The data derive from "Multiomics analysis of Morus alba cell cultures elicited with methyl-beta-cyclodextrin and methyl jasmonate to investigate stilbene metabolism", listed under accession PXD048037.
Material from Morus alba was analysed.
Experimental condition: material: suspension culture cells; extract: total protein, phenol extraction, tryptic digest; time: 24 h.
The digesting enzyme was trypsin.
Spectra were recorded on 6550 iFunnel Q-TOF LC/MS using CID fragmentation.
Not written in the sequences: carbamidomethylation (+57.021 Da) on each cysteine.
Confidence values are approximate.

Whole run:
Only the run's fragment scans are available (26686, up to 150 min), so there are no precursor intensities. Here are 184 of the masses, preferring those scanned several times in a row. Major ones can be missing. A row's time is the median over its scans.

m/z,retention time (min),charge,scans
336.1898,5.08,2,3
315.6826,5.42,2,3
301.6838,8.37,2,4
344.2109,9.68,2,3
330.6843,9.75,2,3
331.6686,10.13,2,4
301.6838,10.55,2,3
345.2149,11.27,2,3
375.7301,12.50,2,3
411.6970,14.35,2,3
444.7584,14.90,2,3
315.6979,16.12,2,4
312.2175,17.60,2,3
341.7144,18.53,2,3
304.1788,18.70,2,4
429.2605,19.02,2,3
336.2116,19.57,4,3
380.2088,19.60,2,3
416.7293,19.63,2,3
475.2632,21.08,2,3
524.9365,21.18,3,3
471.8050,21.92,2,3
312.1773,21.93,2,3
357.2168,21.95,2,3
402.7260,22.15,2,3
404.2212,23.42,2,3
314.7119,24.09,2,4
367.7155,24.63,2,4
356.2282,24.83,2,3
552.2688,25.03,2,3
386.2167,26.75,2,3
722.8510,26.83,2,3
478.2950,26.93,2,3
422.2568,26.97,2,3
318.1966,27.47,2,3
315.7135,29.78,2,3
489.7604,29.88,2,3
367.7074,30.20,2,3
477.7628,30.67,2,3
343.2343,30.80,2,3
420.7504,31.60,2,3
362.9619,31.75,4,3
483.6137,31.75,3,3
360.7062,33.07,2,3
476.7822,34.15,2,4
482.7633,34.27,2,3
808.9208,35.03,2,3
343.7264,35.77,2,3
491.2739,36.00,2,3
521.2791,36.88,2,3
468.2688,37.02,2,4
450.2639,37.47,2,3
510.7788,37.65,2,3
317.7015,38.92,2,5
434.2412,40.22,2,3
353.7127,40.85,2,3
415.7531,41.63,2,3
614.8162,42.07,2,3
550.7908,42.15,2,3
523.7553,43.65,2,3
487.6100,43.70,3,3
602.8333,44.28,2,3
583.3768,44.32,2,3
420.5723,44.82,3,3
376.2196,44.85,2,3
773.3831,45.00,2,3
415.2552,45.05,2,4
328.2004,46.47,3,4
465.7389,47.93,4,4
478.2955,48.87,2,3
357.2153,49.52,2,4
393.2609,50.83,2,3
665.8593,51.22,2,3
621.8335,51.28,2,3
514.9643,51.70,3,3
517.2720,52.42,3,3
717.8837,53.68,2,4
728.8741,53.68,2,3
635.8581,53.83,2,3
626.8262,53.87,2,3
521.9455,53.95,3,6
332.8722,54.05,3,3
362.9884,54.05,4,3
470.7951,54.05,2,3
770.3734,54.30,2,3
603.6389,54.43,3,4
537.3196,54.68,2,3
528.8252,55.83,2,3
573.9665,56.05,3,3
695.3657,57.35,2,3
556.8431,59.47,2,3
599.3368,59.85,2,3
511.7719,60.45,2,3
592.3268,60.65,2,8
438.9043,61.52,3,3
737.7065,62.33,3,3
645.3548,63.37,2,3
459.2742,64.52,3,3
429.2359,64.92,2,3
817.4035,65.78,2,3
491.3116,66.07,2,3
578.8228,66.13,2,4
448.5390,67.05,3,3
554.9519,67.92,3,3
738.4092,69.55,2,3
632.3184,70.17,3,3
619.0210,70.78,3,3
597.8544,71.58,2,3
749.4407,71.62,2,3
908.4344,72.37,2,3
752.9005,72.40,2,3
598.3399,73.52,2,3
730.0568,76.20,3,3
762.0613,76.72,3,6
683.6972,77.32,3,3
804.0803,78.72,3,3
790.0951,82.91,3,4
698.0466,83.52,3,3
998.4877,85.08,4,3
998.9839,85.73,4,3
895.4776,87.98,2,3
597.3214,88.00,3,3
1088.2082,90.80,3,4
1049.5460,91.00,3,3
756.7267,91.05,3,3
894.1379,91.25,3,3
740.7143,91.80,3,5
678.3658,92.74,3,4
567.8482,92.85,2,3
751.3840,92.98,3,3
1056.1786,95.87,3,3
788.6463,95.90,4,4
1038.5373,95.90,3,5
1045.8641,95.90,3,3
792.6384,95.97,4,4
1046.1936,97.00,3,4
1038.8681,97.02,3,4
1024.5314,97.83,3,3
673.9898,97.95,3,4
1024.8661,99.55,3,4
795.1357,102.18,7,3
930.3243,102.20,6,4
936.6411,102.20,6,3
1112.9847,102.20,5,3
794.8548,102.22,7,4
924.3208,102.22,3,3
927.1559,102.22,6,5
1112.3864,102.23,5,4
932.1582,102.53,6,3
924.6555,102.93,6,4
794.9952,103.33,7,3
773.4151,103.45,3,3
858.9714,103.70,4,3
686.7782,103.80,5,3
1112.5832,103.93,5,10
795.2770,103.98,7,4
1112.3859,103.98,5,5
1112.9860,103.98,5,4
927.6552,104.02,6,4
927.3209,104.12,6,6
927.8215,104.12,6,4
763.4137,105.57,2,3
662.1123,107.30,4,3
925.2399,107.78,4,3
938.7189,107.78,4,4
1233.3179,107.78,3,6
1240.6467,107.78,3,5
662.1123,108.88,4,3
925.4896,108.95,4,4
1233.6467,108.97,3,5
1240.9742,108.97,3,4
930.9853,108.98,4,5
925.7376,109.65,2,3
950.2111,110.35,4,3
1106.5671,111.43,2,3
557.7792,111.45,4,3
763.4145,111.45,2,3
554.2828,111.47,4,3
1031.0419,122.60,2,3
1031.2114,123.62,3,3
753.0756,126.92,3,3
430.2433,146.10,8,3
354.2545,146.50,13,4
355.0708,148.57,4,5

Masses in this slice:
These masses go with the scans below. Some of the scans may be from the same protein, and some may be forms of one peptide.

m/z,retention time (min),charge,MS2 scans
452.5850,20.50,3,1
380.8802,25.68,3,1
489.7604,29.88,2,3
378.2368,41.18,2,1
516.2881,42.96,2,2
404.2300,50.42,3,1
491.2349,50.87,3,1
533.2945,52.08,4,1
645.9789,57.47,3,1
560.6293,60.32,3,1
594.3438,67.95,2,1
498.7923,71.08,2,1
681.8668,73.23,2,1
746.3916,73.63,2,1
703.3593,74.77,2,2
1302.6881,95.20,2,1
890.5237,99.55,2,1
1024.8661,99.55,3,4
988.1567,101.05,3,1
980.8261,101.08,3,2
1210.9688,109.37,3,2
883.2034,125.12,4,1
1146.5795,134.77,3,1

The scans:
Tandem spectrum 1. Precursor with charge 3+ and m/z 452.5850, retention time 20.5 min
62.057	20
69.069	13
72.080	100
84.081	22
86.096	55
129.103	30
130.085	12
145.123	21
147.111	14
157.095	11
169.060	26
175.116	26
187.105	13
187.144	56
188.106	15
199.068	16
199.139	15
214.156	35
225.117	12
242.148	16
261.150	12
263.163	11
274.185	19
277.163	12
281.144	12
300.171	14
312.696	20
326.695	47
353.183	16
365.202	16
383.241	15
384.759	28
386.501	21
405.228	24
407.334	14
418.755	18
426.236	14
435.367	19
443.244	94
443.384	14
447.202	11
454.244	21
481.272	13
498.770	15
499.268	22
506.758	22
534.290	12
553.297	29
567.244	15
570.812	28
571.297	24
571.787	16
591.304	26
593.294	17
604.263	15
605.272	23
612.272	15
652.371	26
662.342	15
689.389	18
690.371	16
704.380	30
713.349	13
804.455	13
Explained peaks:
147.111: y1 +K
591.304: y5
704.380: y6 +L
570.812: y10^2
454.244: b4
277.163: b5^2 +V
652.371: b6 +V
326.695: b6^2
383.241: b7^2 +L
418.755: b8^2 +A
498.770: b9^2 +C
129.103: y1-18
130.085: y1-17
443.244: y8-17^2
72.080: imm(V)
84.081: imm(K-17)
86.096: imm(L/I)
Candidate peptides:
1. SKTHVVLACVNK	very strong, 99%

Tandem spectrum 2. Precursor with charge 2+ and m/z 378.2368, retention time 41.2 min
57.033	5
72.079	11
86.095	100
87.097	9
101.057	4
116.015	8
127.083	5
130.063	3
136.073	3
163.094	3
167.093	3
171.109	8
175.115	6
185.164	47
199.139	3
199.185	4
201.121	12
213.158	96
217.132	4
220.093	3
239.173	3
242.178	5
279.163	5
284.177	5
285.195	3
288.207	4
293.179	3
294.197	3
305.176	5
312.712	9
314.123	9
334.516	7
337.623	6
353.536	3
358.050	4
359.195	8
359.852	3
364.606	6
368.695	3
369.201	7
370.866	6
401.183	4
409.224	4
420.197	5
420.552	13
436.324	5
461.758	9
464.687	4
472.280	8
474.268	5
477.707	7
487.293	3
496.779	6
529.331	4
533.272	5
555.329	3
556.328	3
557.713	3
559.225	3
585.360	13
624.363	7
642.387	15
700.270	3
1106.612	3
Explained peaks:
359.195: y3 +DPK
472.280: y4 +I
585.360: y5 +L
642.387: y6 +G
86.095: imm(L/I)
87.097: imm(L/I) iso1
Candidate peptides:
1. LGLIDPK	strong, 95%

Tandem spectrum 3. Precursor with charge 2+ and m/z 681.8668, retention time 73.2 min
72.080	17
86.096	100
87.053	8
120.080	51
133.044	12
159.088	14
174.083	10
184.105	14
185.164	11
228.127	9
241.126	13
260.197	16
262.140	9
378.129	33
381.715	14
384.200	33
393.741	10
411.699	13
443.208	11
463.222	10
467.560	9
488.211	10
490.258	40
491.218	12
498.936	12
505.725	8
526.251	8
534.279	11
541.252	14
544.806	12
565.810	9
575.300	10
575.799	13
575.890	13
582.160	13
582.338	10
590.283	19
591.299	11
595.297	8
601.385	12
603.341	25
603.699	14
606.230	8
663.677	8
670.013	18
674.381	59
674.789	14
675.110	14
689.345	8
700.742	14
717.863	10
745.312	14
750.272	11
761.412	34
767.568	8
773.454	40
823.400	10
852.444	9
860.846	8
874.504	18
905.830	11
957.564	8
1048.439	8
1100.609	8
Explained peaks:
490.258: y4
603.341: y5 +I
674.381: y6 +A
773.454: y7 +V
378.129: b3 +FDD
491.218: b4 +L
590.283: b5 +V
689.345: b6 +V
72.080: imm(V)
86.096: imm(L/I)
120.080: imm(F)
Candidate peptides:
1. FDDLVVAIDTVR	very strong, 99%

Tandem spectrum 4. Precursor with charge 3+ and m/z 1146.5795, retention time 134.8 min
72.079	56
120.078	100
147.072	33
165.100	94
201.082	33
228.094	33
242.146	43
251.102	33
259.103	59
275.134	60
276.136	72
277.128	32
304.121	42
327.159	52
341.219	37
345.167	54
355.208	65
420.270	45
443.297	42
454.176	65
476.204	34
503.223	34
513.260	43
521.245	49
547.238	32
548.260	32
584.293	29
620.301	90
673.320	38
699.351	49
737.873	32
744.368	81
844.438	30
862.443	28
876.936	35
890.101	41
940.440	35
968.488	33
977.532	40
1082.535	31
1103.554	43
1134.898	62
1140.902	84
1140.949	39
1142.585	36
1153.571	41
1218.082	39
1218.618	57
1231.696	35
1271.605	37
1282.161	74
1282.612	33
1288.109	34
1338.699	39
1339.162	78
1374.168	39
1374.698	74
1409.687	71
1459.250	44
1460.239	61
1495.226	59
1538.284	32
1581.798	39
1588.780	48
Explained peaks:
355.208: y3 +HAK
699.351: y6 +CAI
1142.585: y10
1271.605: y11 +E
1588.780: y14 +GLF
844.438: y15^2 +V
1082.535: y19^2
1153.571: y21^2 +AA
1218.082: y22^2 +E
1374.168: y25^2 +ALQ
1409.687: y26^2 +A
1459.250: y27^2 +V
1538.284: y29^2 +SA
1581.798: y30^2 +S
276.136: b2 +FQ
521.245: b5 +SSA
620.301: b6 +V
259.103: b2-17
503.223: b5-18
673.320: b7-18
744.368: b8-18
1140.902: precursor-17^3
72.079: imm(V)
Candidate peptides:
1. FQSSAVAALQEAAEAYLVGLFEDTNLCAIHAK	strong, 90%

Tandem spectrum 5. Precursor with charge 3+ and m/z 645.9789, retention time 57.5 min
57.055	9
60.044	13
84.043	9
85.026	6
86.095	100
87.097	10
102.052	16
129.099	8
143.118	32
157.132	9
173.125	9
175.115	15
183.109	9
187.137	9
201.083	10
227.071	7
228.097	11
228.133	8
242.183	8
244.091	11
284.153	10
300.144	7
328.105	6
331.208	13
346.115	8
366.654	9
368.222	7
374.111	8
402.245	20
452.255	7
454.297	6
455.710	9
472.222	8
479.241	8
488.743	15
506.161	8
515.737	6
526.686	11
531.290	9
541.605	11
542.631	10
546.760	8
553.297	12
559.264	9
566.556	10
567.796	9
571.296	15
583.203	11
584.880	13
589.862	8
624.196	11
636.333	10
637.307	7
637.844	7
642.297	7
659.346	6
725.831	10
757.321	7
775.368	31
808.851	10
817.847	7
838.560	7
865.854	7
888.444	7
Explained peaks:
331.208: y3 +GVR
402.245: y4 +A
531.290: y5 +E
775.368: y7 +ED
888.444: y8 +L
479.241: y9-18^2
817.847: y16-18^2
452.255: b5-18
553.297: b6-18
143.118: a2
228.133: AGV internal
60.044: imm(S)
86.095: imm(L/I)
Candidate peptides:
1. GLIDATSSESSLEDEAGVR	strong, 90%

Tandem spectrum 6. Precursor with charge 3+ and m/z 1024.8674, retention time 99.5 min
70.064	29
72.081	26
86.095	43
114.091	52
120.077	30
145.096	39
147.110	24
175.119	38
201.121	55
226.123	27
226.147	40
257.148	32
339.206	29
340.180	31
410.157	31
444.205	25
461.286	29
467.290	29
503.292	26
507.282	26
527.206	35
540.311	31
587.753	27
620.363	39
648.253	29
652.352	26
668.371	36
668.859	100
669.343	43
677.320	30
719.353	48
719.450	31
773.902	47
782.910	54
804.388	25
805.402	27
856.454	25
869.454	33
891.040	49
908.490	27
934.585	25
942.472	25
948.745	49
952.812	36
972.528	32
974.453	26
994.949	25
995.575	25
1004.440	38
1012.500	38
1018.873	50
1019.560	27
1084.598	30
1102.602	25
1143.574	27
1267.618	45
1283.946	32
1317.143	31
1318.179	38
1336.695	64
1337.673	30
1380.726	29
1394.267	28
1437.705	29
Explained peaks:
175.119: y1 +R
503.292: y4 +INT
1012.500: y9
1336.695: y13
668.859: y13^2
1318.179: y25^2
1380.726: b12
782.910: b14^2 +IA
972.528: b9-17
1084.598: b10-18
773.902: b14-18^2
908.490: b17-18^2
1018.873: precursor-18^3
70.064: imm(P)
72.081: imm(V)
86.095: imm(L/I)
Candidate peptides:
1. LNPLVS(+27.99)HLSLYDIAATPGVAADVSHINTR	very weak, 20%
2. LNPLVSHLS(+27.99)LYDIAATPGVAADVSHINTR	very weak, 15%

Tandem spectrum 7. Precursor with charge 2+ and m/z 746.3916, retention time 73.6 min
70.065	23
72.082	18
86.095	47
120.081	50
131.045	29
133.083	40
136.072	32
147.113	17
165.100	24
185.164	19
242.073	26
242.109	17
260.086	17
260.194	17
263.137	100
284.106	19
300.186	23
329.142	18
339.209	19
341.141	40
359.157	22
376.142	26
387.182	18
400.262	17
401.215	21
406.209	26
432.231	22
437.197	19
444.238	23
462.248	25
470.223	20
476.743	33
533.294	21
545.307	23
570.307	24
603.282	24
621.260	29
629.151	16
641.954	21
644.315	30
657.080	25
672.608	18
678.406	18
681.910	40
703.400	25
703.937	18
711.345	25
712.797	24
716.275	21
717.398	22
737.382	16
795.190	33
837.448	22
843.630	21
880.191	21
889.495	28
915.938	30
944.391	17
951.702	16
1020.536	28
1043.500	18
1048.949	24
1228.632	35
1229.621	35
Explained peaks:
147.113: y1 +K
260.194: y2 +L
703.400: y6
889.495: y8 +SV
1020.536: y9 +M
260.086: b3 +DGS
359.157: b4 +V
603.282: b6 +LM
242.073: b3-18
341.141: b4-18
737.382: precursor-18^2
72.082: imm(V)
86.095: imm(L/I)
Candidate peptides:
1. DGSVLMSVSLDQLK	very strong, 99%

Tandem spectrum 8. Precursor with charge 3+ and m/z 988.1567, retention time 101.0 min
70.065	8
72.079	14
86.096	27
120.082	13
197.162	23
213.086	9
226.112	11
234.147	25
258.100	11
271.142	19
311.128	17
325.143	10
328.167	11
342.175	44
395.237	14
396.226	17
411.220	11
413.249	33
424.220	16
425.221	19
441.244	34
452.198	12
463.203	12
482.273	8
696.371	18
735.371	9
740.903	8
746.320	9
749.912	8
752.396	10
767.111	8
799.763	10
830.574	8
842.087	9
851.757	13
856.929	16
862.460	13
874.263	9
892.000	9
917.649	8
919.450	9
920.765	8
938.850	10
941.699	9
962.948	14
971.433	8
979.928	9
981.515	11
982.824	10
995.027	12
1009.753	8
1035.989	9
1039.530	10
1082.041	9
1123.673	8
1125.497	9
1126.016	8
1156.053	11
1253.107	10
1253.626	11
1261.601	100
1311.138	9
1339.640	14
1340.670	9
Explained peaks:
234.147: y2 +SK
696.371: y6
1039.530: y9 +TEL
1261.601: y22^2
1311.138: y23^2 +V
1339.640: y24^2 +G
342.175: b4
441.244: b5 +V
752.396: b8 +PDV
396.226: y7-18^2
1253.107: y22-17^2
424.220: b5-17
735.371: b8-17
413.249: a5
213.086: PD internal
271.142: NGV internal
70.065: imm(P)
72.079: imm(V)
86.096: imm(L/I)
120.082: imm(F)
Candidate peptides:
1. GLNGVPDVVECSFVQSNVTELPFFASK + a sodium ion in place of a proton (+21.982 Da) (site open)	weak, 40%

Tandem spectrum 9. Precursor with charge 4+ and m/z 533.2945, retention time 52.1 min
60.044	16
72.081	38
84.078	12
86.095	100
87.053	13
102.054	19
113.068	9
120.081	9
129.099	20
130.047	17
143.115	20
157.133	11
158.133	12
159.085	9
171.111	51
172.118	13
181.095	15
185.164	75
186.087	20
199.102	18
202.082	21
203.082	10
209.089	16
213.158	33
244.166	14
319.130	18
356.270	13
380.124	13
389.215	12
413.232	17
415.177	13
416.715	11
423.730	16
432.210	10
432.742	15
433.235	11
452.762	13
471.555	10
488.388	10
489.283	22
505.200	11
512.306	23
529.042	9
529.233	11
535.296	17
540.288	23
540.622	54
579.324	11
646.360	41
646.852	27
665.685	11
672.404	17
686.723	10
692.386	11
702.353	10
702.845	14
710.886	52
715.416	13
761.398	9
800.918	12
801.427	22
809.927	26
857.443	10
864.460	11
Explained peaks:
535.296: y5
389.215: y8^2 +GGK
864.460: y9 +S
432.742: y9^2
489.283: y10^2 +L
646.360: y13^2 +SNI
710.886: y14^2 +E
761.398: y15^2 +T
809.927: y16^2 +P
540.288: y16^3
213.158: b2 +VI
512.306: b5 +GIE
423.730: y9-18^2
800.918: y16-18^2
801.427: y16-17^2
692.386: b7-18
185.164: a2
529.042: precursor-17^4
171.111: IG internal
202.082: SN internal
60.044: imm(S)
72.081: imm(V)
86.095: imm(L/I)
102.054: imm(E)
Candidate peptides:
1. VIGIEPTESNILSGGKPGPHK	strong, 90%

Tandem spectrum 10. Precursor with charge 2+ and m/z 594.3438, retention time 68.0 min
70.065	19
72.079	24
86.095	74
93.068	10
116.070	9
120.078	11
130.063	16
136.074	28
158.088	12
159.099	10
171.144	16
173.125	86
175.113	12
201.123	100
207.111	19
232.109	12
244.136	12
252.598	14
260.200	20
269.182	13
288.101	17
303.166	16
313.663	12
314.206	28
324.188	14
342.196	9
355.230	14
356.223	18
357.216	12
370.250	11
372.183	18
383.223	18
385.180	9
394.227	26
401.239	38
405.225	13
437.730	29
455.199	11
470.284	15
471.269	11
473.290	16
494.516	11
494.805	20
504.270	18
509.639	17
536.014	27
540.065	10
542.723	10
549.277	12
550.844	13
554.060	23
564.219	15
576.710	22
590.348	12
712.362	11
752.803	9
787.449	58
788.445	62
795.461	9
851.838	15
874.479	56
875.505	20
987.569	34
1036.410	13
Explained peaks:
405.225: y3 +MVR
787.449: y7
394.227: y7^2
874.479: y8 +S
987.569: y9 +L
201.123: b2 +SL
314.206: b3 +L
401.239: b4 +S
383.223: b4-18
173.125: a2
70.065: imm(P)
72.079: imm(V)
86.095: imm(L/I)
Candidate peptides:
1. SLLSPTAIMVR	strong, 90%

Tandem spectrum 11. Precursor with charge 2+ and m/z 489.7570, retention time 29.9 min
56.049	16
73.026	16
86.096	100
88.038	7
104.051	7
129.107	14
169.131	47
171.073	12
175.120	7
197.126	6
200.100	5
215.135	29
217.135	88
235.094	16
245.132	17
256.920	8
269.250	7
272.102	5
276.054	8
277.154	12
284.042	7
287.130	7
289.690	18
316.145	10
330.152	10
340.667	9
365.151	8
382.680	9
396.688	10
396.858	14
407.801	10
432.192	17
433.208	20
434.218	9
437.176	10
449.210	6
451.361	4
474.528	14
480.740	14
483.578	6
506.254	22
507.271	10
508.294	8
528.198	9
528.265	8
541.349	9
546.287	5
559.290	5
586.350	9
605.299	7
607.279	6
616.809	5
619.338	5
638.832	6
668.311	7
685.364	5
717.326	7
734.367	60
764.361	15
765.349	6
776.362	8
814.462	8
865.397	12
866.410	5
Explained peaks:
175.120: y1 +R
764.361: y6
382.680: y6^2
865.397: y7 +T
215.135: b2 +LT
433.208: b4 +SM
546.287: b5 +I
287.130: y2-17
528.265: y4-18
197.126: b2-18
480.740: precursor-18^2
86.096: imm(L/I)
104.051: imm(M)
Candidate peptides:
1. LTSMIEER	strong, 90%

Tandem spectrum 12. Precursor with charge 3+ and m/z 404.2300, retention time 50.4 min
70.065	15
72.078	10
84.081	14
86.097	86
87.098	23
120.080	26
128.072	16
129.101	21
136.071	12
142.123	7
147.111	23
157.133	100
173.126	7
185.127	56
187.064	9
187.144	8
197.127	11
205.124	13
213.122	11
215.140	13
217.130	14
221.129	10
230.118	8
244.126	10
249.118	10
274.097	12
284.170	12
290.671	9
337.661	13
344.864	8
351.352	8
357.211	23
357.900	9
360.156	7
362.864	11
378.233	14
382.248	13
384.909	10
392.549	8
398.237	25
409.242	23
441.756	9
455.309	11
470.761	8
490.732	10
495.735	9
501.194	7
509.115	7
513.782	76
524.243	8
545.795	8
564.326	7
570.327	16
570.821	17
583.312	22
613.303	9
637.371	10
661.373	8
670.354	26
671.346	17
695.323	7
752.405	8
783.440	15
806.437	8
Explained peaks:
147.111: y1 +K
284.170: y2 +H
583.312: y5 +DAL
670.354: y6 +S
783.440: y7 +I
441.756: y8^2 +V
513.782: y10^2 +SG
570.327: y11^2 +L
185.127: b2 +AL
129.101: y1-18
157.133: a2
357.211: LSGV internal
72.078: imm(V)
84.081: imm(K-17)
86.097: imm(L/I)
Candidate peptides:
1. ALSGVISDALHK	very strong, 99%

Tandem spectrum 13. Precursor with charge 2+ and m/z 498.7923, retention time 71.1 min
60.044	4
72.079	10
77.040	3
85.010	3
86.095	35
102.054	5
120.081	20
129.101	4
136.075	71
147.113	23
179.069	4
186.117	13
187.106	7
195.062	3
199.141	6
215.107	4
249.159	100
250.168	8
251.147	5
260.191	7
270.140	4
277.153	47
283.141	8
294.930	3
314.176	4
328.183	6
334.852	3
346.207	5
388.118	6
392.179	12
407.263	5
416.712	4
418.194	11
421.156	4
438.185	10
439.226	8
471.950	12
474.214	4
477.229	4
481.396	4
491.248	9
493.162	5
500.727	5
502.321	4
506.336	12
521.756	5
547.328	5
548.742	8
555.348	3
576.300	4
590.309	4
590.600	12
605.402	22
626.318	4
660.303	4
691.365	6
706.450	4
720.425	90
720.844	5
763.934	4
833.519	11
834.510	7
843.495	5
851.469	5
Explained peaks:
147.113: y1 +K
407.263: y3 +FL
506.336: y4 +V
605.402: y5 +V
720.425: y6 +D
833.519: y7 +L
277.153: b2 +YL
392.179: b3 +D
491.248: b4 +V
590.309: b5 +V
129.101: y1-18
249.159: a2
199.141: VV internal
328.183: LDV internal
72.079: imm(V)
86.095: imm(L/I)
120.081: imm(F)
136.075: imm(Y)
Candidate peptides:
1. YLDVVFLK	very strong, 99%

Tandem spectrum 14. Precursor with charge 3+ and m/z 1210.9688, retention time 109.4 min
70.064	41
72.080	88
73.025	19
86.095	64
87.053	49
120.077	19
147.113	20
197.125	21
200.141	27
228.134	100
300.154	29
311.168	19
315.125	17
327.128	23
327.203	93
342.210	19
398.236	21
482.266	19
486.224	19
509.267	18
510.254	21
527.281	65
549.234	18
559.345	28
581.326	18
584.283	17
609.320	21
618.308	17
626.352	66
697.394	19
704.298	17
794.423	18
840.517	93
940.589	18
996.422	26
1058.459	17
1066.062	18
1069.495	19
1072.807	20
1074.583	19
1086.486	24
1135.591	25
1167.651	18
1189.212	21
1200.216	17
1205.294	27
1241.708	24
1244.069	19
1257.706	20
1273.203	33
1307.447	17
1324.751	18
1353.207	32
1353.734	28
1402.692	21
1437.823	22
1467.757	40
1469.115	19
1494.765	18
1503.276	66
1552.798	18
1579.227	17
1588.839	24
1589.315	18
Explained peaks:
147.113: y1 +K
559.345: y5
840.517: y8 +PIA
1241.708: y12
1437.823: y14 +PV
1273.203: y24^2
1353.207: y25^2 +C
1467.757: y27^2 +DN
1503.276: y28^2 +A
1552.798: y29^2 +V
228.134: b2 +NL
327.203: b3 +V
527.281: b5 +EA
626.352: b6 +V
697.394: b7 +A
1086.486: b10 +DNC
1494.765: y28-17^2
509.267: b5-18
510.254: b5-17
609.320: b6-17
200.141: a2
1205.294: precursor-17^3
300.154: VEA internal
581.326: PIAAEV internal
70.064: imm(P)
72.080: imm(V)
86.095: imm(L/I)
Candidate peptides:
1. NLVEAVADNCPDAFIHIISNPVNSTVPIAAEVLK	strong, 90%

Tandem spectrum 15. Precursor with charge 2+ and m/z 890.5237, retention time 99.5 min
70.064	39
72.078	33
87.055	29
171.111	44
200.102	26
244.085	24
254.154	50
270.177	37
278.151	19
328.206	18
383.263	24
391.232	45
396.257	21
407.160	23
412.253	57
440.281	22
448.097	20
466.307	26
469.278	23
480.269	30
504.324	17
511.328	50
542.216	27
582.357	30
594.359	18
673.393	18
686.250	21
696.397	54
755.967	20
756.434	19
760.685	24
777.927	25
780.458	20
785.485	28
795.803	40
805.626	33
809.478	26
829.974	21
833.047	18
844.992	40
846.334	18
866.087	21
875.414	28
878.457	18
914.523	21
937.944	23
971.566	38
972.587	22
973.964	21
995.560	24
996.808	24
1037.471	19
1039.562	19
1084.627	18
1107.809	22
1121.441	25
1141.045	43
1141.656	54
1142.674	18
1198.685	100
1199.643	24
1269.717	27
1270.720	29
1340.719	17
Explained peaks:
278.151: y2 +MK
391.232: y3 +L
504.324: y4 +L
785.485: y7 +PLA
914.523: y8 +Q(+0.98)
971.566: y9 +G
1084.627: y10 +I
1141.656: y11 +G
1198.685: y12 +G
1269.717: y13 +A
171.111: b2 +VA
270.177: b3 +V
383.263: b4 +L
440.281: b5 +G
511.328: b6 +A
582.357: b7 +A
696.397: b9 +GG
809.478: b10 +I
995.560: b12 +GQ(+0.98)
200.102: GAA internal
70.064: imm(P)
72.078: imm(V)
1270.720: y13 iso1
Candidate peptides:
1. VAVLGAAGGIGQ(+0.98)PLALLMK	very strong, 98%

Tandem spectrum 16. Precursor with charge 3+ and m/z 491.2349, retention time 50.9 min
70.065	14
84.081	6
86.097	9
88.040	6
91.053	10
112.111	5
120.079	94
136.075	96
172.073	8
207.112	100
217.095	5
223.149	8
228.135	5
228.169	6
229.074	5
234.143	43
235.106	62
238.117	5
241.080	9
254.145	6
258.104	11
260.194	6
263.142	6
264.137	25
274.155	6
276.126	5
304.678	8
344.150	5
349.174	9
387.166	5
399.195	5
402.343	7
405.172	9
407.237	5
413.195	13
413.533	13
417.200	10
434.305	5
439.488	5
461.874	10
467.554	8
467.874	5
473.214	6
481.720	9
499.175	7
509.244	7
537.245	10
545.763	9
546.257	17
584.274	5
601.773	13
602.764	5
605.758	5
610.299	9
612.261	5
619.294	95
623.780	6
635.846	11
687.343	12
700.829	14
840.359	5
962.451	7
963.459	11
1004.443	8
Explained peaks:
234.143: y2 +SK
349.174: y3 +D
962.451: y8
545.763: y9^2 +Q
619.294: y10^2 +F
700.829: y11^2 +Y
467.554: y11^3
235.106: b2 +AY
473.214: y8-17^2
537.245: y9-17^2
610.299: y10-18^2
217.095: b2-18
207.112: a2
84.081: imm(K-17)
86.097: imm(L/I)
88.040: imm(D)
120.079: imm(F)
136.075: imm(Y)
Candidate peptides:
1. AYFQEFSHLDSK	strong, 95%

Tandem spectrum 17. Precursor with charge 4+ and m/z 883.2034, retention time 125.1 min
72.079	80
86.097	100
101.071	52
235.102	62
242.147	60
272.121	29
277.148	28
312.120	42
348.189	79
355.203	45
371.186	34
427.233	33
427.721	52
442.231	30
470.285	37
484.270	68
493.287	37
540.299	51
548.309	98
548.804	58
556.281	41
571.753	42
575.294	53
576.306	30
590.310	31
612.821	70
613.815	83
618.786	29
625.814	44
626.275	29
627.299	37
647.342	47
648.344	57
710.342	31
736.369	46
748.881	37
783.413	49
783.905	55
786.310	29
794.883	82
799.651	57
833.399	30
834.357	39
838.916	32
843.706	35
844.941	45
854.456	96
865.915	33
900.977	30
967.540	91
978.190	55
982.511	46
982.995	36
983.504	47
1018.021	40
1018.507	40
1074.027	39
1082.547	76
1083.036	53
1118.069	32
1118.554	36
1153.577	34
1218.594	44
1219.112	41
Explained peaks:
355.203: y3 +HAK
794.883: y14^2
900.977: y16^2 +LV
982.511: y17^2 +Y
1018.021: y18^2 +A
1082.547: y19^2 +E
1118.069: y20^2 +A
1153.577: y21^2 +A
783.413: b7
854.456: b8 +A
427.721: b8^2
967.540: b9 +L
484.270: b9^2
548.309: b10^2 +Q
612.821: b11^2 +E
648.344: b12^2 +A
783.905: b15^2 +AEA
627.299: y11-18^2
1074.027: y19-17^2
442.231: ALQE internal
72.079: imm(V)
86.097: imm(L/I)
101.071: imm(Q)
Candidate peptides:
1. FQSHAVLALQEAAEAYLVGLFEDTNLCAIHAK	strong, 90%

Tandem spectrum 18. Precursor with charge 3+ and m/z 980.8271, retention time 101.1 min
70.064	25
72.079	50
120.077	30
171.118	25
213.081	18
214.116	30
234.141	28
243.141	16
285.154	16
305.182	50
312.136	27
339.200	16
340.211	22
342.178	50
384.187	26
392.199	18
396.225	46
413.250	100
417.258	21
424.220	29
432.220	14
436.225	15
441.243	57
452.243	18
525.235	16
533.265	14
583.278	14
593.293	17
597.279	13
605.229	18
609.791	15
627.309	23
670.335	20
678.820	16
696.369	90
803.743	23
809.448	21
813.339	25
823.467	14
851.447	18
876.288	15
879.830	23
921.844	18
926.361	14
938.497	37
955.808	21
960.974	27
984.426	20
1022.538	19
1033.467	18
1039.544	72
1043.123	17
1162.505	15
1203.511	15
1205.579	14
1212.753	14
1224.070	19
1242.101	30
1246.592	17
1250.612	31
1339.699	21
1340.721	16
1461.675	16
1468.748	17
Explained peaks:
234.141: y2 +SK
305.182: y3 +A
452.243: y4 +F
696.369: y6 +PF
809.448: y7 +L
938.497: y8 +E
1039.544: y9 +T
1339.699: y12 +SNV
670.335: y12^2
1250.612: y22^2
285.154: b3 +GLN
342.178: b4 +G
441.243: b5 +V
851.447: b9
396.225: y7-18^2
1022.538: y9-17
1242.101: y22-17^2
424.220: b5-17
413.250: a5
823.467: a9
214.116: NV internal
70.064: imm(P)
72.079: imm(V)
Candidate peptides:
1. GLNGVPDVVECSFVQSNVTELPFFASK	strong, 90%

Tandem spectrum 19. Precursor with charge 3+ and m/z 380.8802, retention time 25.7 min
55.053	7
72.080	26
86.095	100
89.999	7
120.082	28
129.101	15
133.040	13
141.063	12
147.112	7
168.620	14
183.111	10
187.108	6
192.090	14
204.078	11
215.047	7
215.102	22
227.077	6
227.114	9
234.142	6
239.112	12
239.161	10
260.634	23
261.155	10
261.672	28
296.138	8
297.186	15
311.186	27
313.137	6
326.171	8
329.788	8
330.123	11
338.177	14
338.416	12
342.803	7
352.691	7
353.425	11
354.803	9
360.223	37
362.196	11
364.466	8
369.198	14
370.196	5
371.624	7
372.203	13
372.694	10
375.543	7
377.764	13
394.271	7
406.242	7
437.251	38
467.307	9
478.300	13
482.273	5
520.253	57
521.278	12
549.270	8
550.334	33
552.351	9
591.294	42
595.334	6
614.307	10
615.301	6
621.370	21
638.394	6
Compared with scan 1, this peptide measures about 215.11 Da lighter. The peaks in common include that scan's y1 and y5. Shifted by that mass: that scan's b6 to 437.251 (b4 here).
Explained peaks:
147.112: y1 +K
261.155: y2 +N
360.223: y3 +V
520.253: y4 +C
260.634: y4^2
591.294: y5 +A
352.691: y6^2 +L
239.112: b2 +TH
338.177: b3 +V
437.251: b4 +V
550.334: b5 +L
621.370: b6 +A
311.186: b6^2
129.101: y1-18
72.080: imm(V)
86.095: imm(L/I)
Candidate peptides:
1. THVVLACVNK	very strong, 99%

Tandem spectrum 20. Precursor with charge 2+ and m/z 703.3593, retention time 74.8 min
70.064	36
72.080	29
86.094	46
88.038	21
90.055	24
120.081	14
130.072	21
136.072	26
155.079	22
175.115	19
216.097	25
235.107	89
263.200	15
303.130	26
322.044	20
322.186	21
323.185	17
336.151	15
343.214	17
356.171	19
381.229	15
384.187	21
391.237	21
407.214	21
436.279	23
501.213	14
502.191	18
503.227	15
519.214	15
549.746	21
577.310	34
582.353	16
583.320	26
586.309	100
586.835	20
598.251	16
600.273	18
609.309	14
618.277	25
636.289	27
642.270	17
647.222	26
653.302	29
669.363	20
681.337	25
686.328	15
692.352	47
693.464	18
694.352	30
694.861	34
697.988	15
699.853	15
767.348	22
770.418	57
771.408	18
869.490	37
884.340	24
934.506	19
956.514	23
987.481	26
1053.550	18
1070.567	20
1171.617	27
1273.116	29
Explained peaks:
322.186: y2 +FR
669.363: y5 +SFL
770.418: y6 +T
869.490: y7 +V
956.514: y8 +S
1070.567: y9 +N
1171.617: y10 +T
586.309: y10^2
235.107: b2 +YA
336.151: b3 +T
636.289: b6 +NSV
1053.550: y9-17
577.310: y10-18^2
519.214: b5-18
618.277: b6-18
694.352: precursor-18^2
216.097: TN internal
303.130: TNS internal
72.080: imm(V)
86.094: imm(L/I)
120.081: imm(F)
Candidate peptides:
1. YATNSVTSFLFR	very strong, 99%

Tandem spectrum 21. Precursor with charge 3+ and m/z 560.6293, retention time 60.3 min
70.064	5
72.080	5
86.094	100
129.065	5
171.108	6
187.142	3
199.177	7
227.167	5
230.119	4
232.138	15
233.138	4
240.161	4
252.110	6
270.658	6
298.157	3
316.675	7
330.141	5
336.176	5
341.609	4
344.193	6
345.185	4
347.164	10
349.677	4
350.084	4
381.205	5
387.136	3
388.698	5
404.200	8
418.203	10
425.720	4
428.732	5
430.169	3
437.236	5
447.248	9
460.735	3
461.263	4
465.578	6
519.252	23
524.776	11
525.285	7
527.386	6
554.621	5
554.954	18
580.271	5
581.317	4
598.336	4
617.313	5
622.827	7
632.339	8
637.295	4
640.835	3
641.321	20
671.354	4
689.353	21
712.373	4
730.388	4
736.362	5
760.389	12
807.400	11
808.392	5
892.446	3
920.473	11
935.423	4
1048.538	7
Explained peaks:
232.138: y2 +GR
347.164: y3 +D
418.203: y4 +A
519.252: y5 +T
632.339: y6 +L
316.675: y6^2
689.353: y7 +G
345.185: y7^2
760.389: y8 +A
437.236: y9^2 +I
580.271: b5
637.295: b6 +G
736.362: b7 +V
807.400: b8 +A
404.200: b8^2
920.473: b9 +I
1048.538: b11 +AG
524.776: b11^2
581.317: b12^2 +L
330.141: y3-17
671.354: y7-18
336.176: y7-18^2
428.732: y9-17^2
598.336: y13-18^2
622.827: b13-18^2
554.621: precursor-18^3
554.954: precursor-17^3
129.065: AG internal
72.080: imm(V)
86.094: imm(L/I)
Candidate peptides:
1. VDDHIGVAIAGLTADGR	very strong, 99%

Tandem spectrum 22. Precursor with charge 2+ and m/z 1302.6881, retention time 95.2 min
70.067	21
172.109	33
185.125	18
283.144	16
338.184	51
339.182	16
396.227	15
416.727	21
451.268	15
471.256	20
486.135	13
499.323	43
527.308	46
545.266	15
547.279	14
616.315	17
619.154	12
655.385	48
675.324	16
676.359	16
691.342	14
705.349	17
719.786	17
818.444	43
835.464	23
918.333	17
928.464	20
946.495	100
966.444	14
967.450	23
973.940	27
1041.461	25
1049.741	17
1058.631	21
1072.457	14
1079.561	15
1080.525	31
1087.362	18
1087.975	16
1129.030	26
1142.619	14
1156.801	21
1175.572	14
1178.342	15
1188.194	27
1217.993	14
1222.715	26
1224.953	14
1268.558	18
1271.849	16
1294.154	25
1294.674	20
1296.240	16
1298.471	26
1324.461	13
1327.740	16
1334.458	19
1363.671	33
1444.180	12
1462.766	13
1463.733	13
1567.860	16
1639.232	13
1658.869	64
Explained peaks:
338.184: y2 +YR
451.268: y3 +I
966.444: y8
1363.671: y12
1462.766: y13 +V
1658.869: y15 +PV
655.385: b7
818.444: b8 +Y
946.495: b9 +Q
1142.619: b11 +PV
396.227: b5-18
1294.154: precursor-17^2
70.067: imm(P)
Candidate peptides:
1. AAISALQYQPVVNAVIDGDDIIYR	strong, 90%

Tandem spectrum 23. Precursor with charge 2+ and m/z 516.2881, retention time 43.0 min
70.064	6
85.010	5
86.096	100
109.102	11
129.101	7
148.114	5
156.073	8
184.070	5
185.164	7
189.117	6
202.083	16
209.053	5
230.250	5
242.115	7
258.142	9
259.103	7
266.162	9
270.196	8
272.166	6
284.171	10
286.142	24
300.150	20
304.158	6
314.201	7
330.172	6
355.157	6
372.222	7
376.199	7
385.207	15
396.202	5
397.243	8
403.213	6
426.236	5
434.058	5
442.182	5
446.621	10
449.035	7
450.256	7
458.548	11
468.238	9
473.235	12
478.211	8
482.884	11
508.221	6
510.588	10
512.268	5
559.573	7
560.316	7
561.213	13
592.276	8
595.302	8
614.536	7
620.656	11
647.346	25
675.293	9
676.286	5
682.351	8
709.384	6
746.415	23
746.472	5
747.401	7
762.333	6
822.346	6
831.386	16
Explained peaks:
284.171: y2 +HK
560.316: y4 +YL
647.346: y5 +S
746.415: y6 +V
286.142: b3 +DGI
385.207: b4 +V
129.101: y1-18
266.162: y2-18
450.256: y8-17^2
258.142: a3
86.096: imm(L/I)
Candidate peptides:
1. DGIVSYLHK	strong, 85%

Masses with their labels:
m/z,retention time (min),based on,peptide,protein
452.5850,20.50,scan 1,SKTHVVLACVNK,Proteasome subunit alpha type (W9RHL2)
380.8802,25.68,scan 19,THVVLACVNK,Proteasome subunit alpha type (W9RHL2)
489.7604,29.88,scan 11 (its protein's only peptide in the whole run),LTSMIEER,RNA-binding protein 25 (W9RKZ1) (rests on one peptide)
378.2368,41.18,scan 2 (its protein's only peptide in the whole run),LGLIDPK,DUF668 domain-containing protein (W9QG70) (rests on one peptide)
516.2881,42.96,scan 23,DGIVSYLHK,Aspartyl aminopeptidase (W9S8L4)
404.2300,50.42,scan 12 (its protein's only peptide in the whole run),ALSGVISDALHK,Low-temperature-induced 65 kDa protein (W9S4V8) (rests on one peptide)
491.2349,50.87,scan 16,AYFQEFSHLDSK,Aspartyl aminopeptidase (W9S8L4)
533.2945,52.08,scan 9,VIGIEPTESNILSGGKPGPHK,Cysteine synthase (W9RQQ6)
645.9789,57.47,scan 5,GLIDATSSESSLEDEAGVR,Aspartyl aminopeptidase (W9S8L4)
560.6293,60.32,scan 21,VDDHIGVAIAGLTADGR,Proteasome subunit alpha type (W9RHL2)
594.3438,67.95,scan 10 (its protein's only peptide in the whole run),SLLSPTAIMVR,Red chlorophyll catabolite reductase (W9QU20) (rests on one peptide)
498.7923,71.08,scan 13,YLDVVFLK,Thioredoxin F-type (W9S6Z2)
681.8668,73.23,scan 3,FDDLVVAIDTVR,Thioredoxin F-type (W9S6Z2)
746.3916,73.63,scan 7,DGSVLMSVSLDQLK,HDS
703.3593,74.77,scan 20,YATNSVTSFLFR,Aspartyl aminopeptidase (W9S8L4)
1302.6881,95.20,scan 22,AAISALQYQPVVNAVIDGDDIIYR,dihydrolipoyllysine-residue succinyltransferase (W9R4B7)
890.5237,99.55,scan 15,VAVLGAAGGIGQ(+0.98)PLALLMK,Malate dehydrogenase (W9S9W9)
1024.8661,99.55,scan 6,LNPLVS(+27.99)HLSLYDIAATPGVAADVSHINTR (only a guess),"Malate dehydrogenase (W9S9W9), if the peptide is right"
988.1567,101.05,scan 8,GLNGVPDVVECSFVQSNVTELPFFASK with a sodium ion in place of a proton (+21.982 Da); the site is not settled (only a guess),"Malate dehydrogenase (W9S9W9), if the peptide is right"
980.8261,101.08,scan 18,GLNGVPDVVECSFVQSNVTELPFFASK,Malate dehydrogenase (W9S9W9)
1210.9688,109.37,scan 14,NLVEAVADNCPDAFIHIISNPVNSTVPIAAEVLK,Malate dehydrogenase (W9QNR6)
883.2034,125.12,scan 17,FQSHAVLALQEAAEAYLVGLFEDTNLCAIHAK,Histone (W9RTL7)
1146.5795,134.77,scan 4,FQSSAVAALQEAAEAYLVGLFEDTNLCAIHAK,a variant or close relative of Histone (W9RTL7)

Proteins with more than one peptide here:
- Scans 1, 19 and 21: 3 peptides of Proteasome subunit alpha type (L484_009012, W9RHL2, Morus notabilis). These scans cover residues 40-51 and 66-82 of its 286 residues.
- Scans 3 and 13: 2 peptides of Thioredoxin F-type (L484_015151, W9S6Z2, Morus notabilis). These scans cover residues 125-132 and 171-182 of its 184 residues.
- Scans 4 and 17: 2 peptides of Histone (L484_019795, W9RTL7, Morus notabilis) or of its close relatives.
- Scans 5, 16, 20 and 23: 4 peptides of Aspartyl aminopeptidase (L484_002684, W9S8L4, Morus notabilis). These scans cover residues 161-169, 306-324, 413-424 and 492-503 of its 507 residues.
- Scans 15 and 18: 2 peptides of Malate dehydrogenase (L484_018688, W9S9W9, Morus notabilis). These scans cover residues 39-57 and 277-303 of its 349 residues. Scans 6 and 8 may belong here too.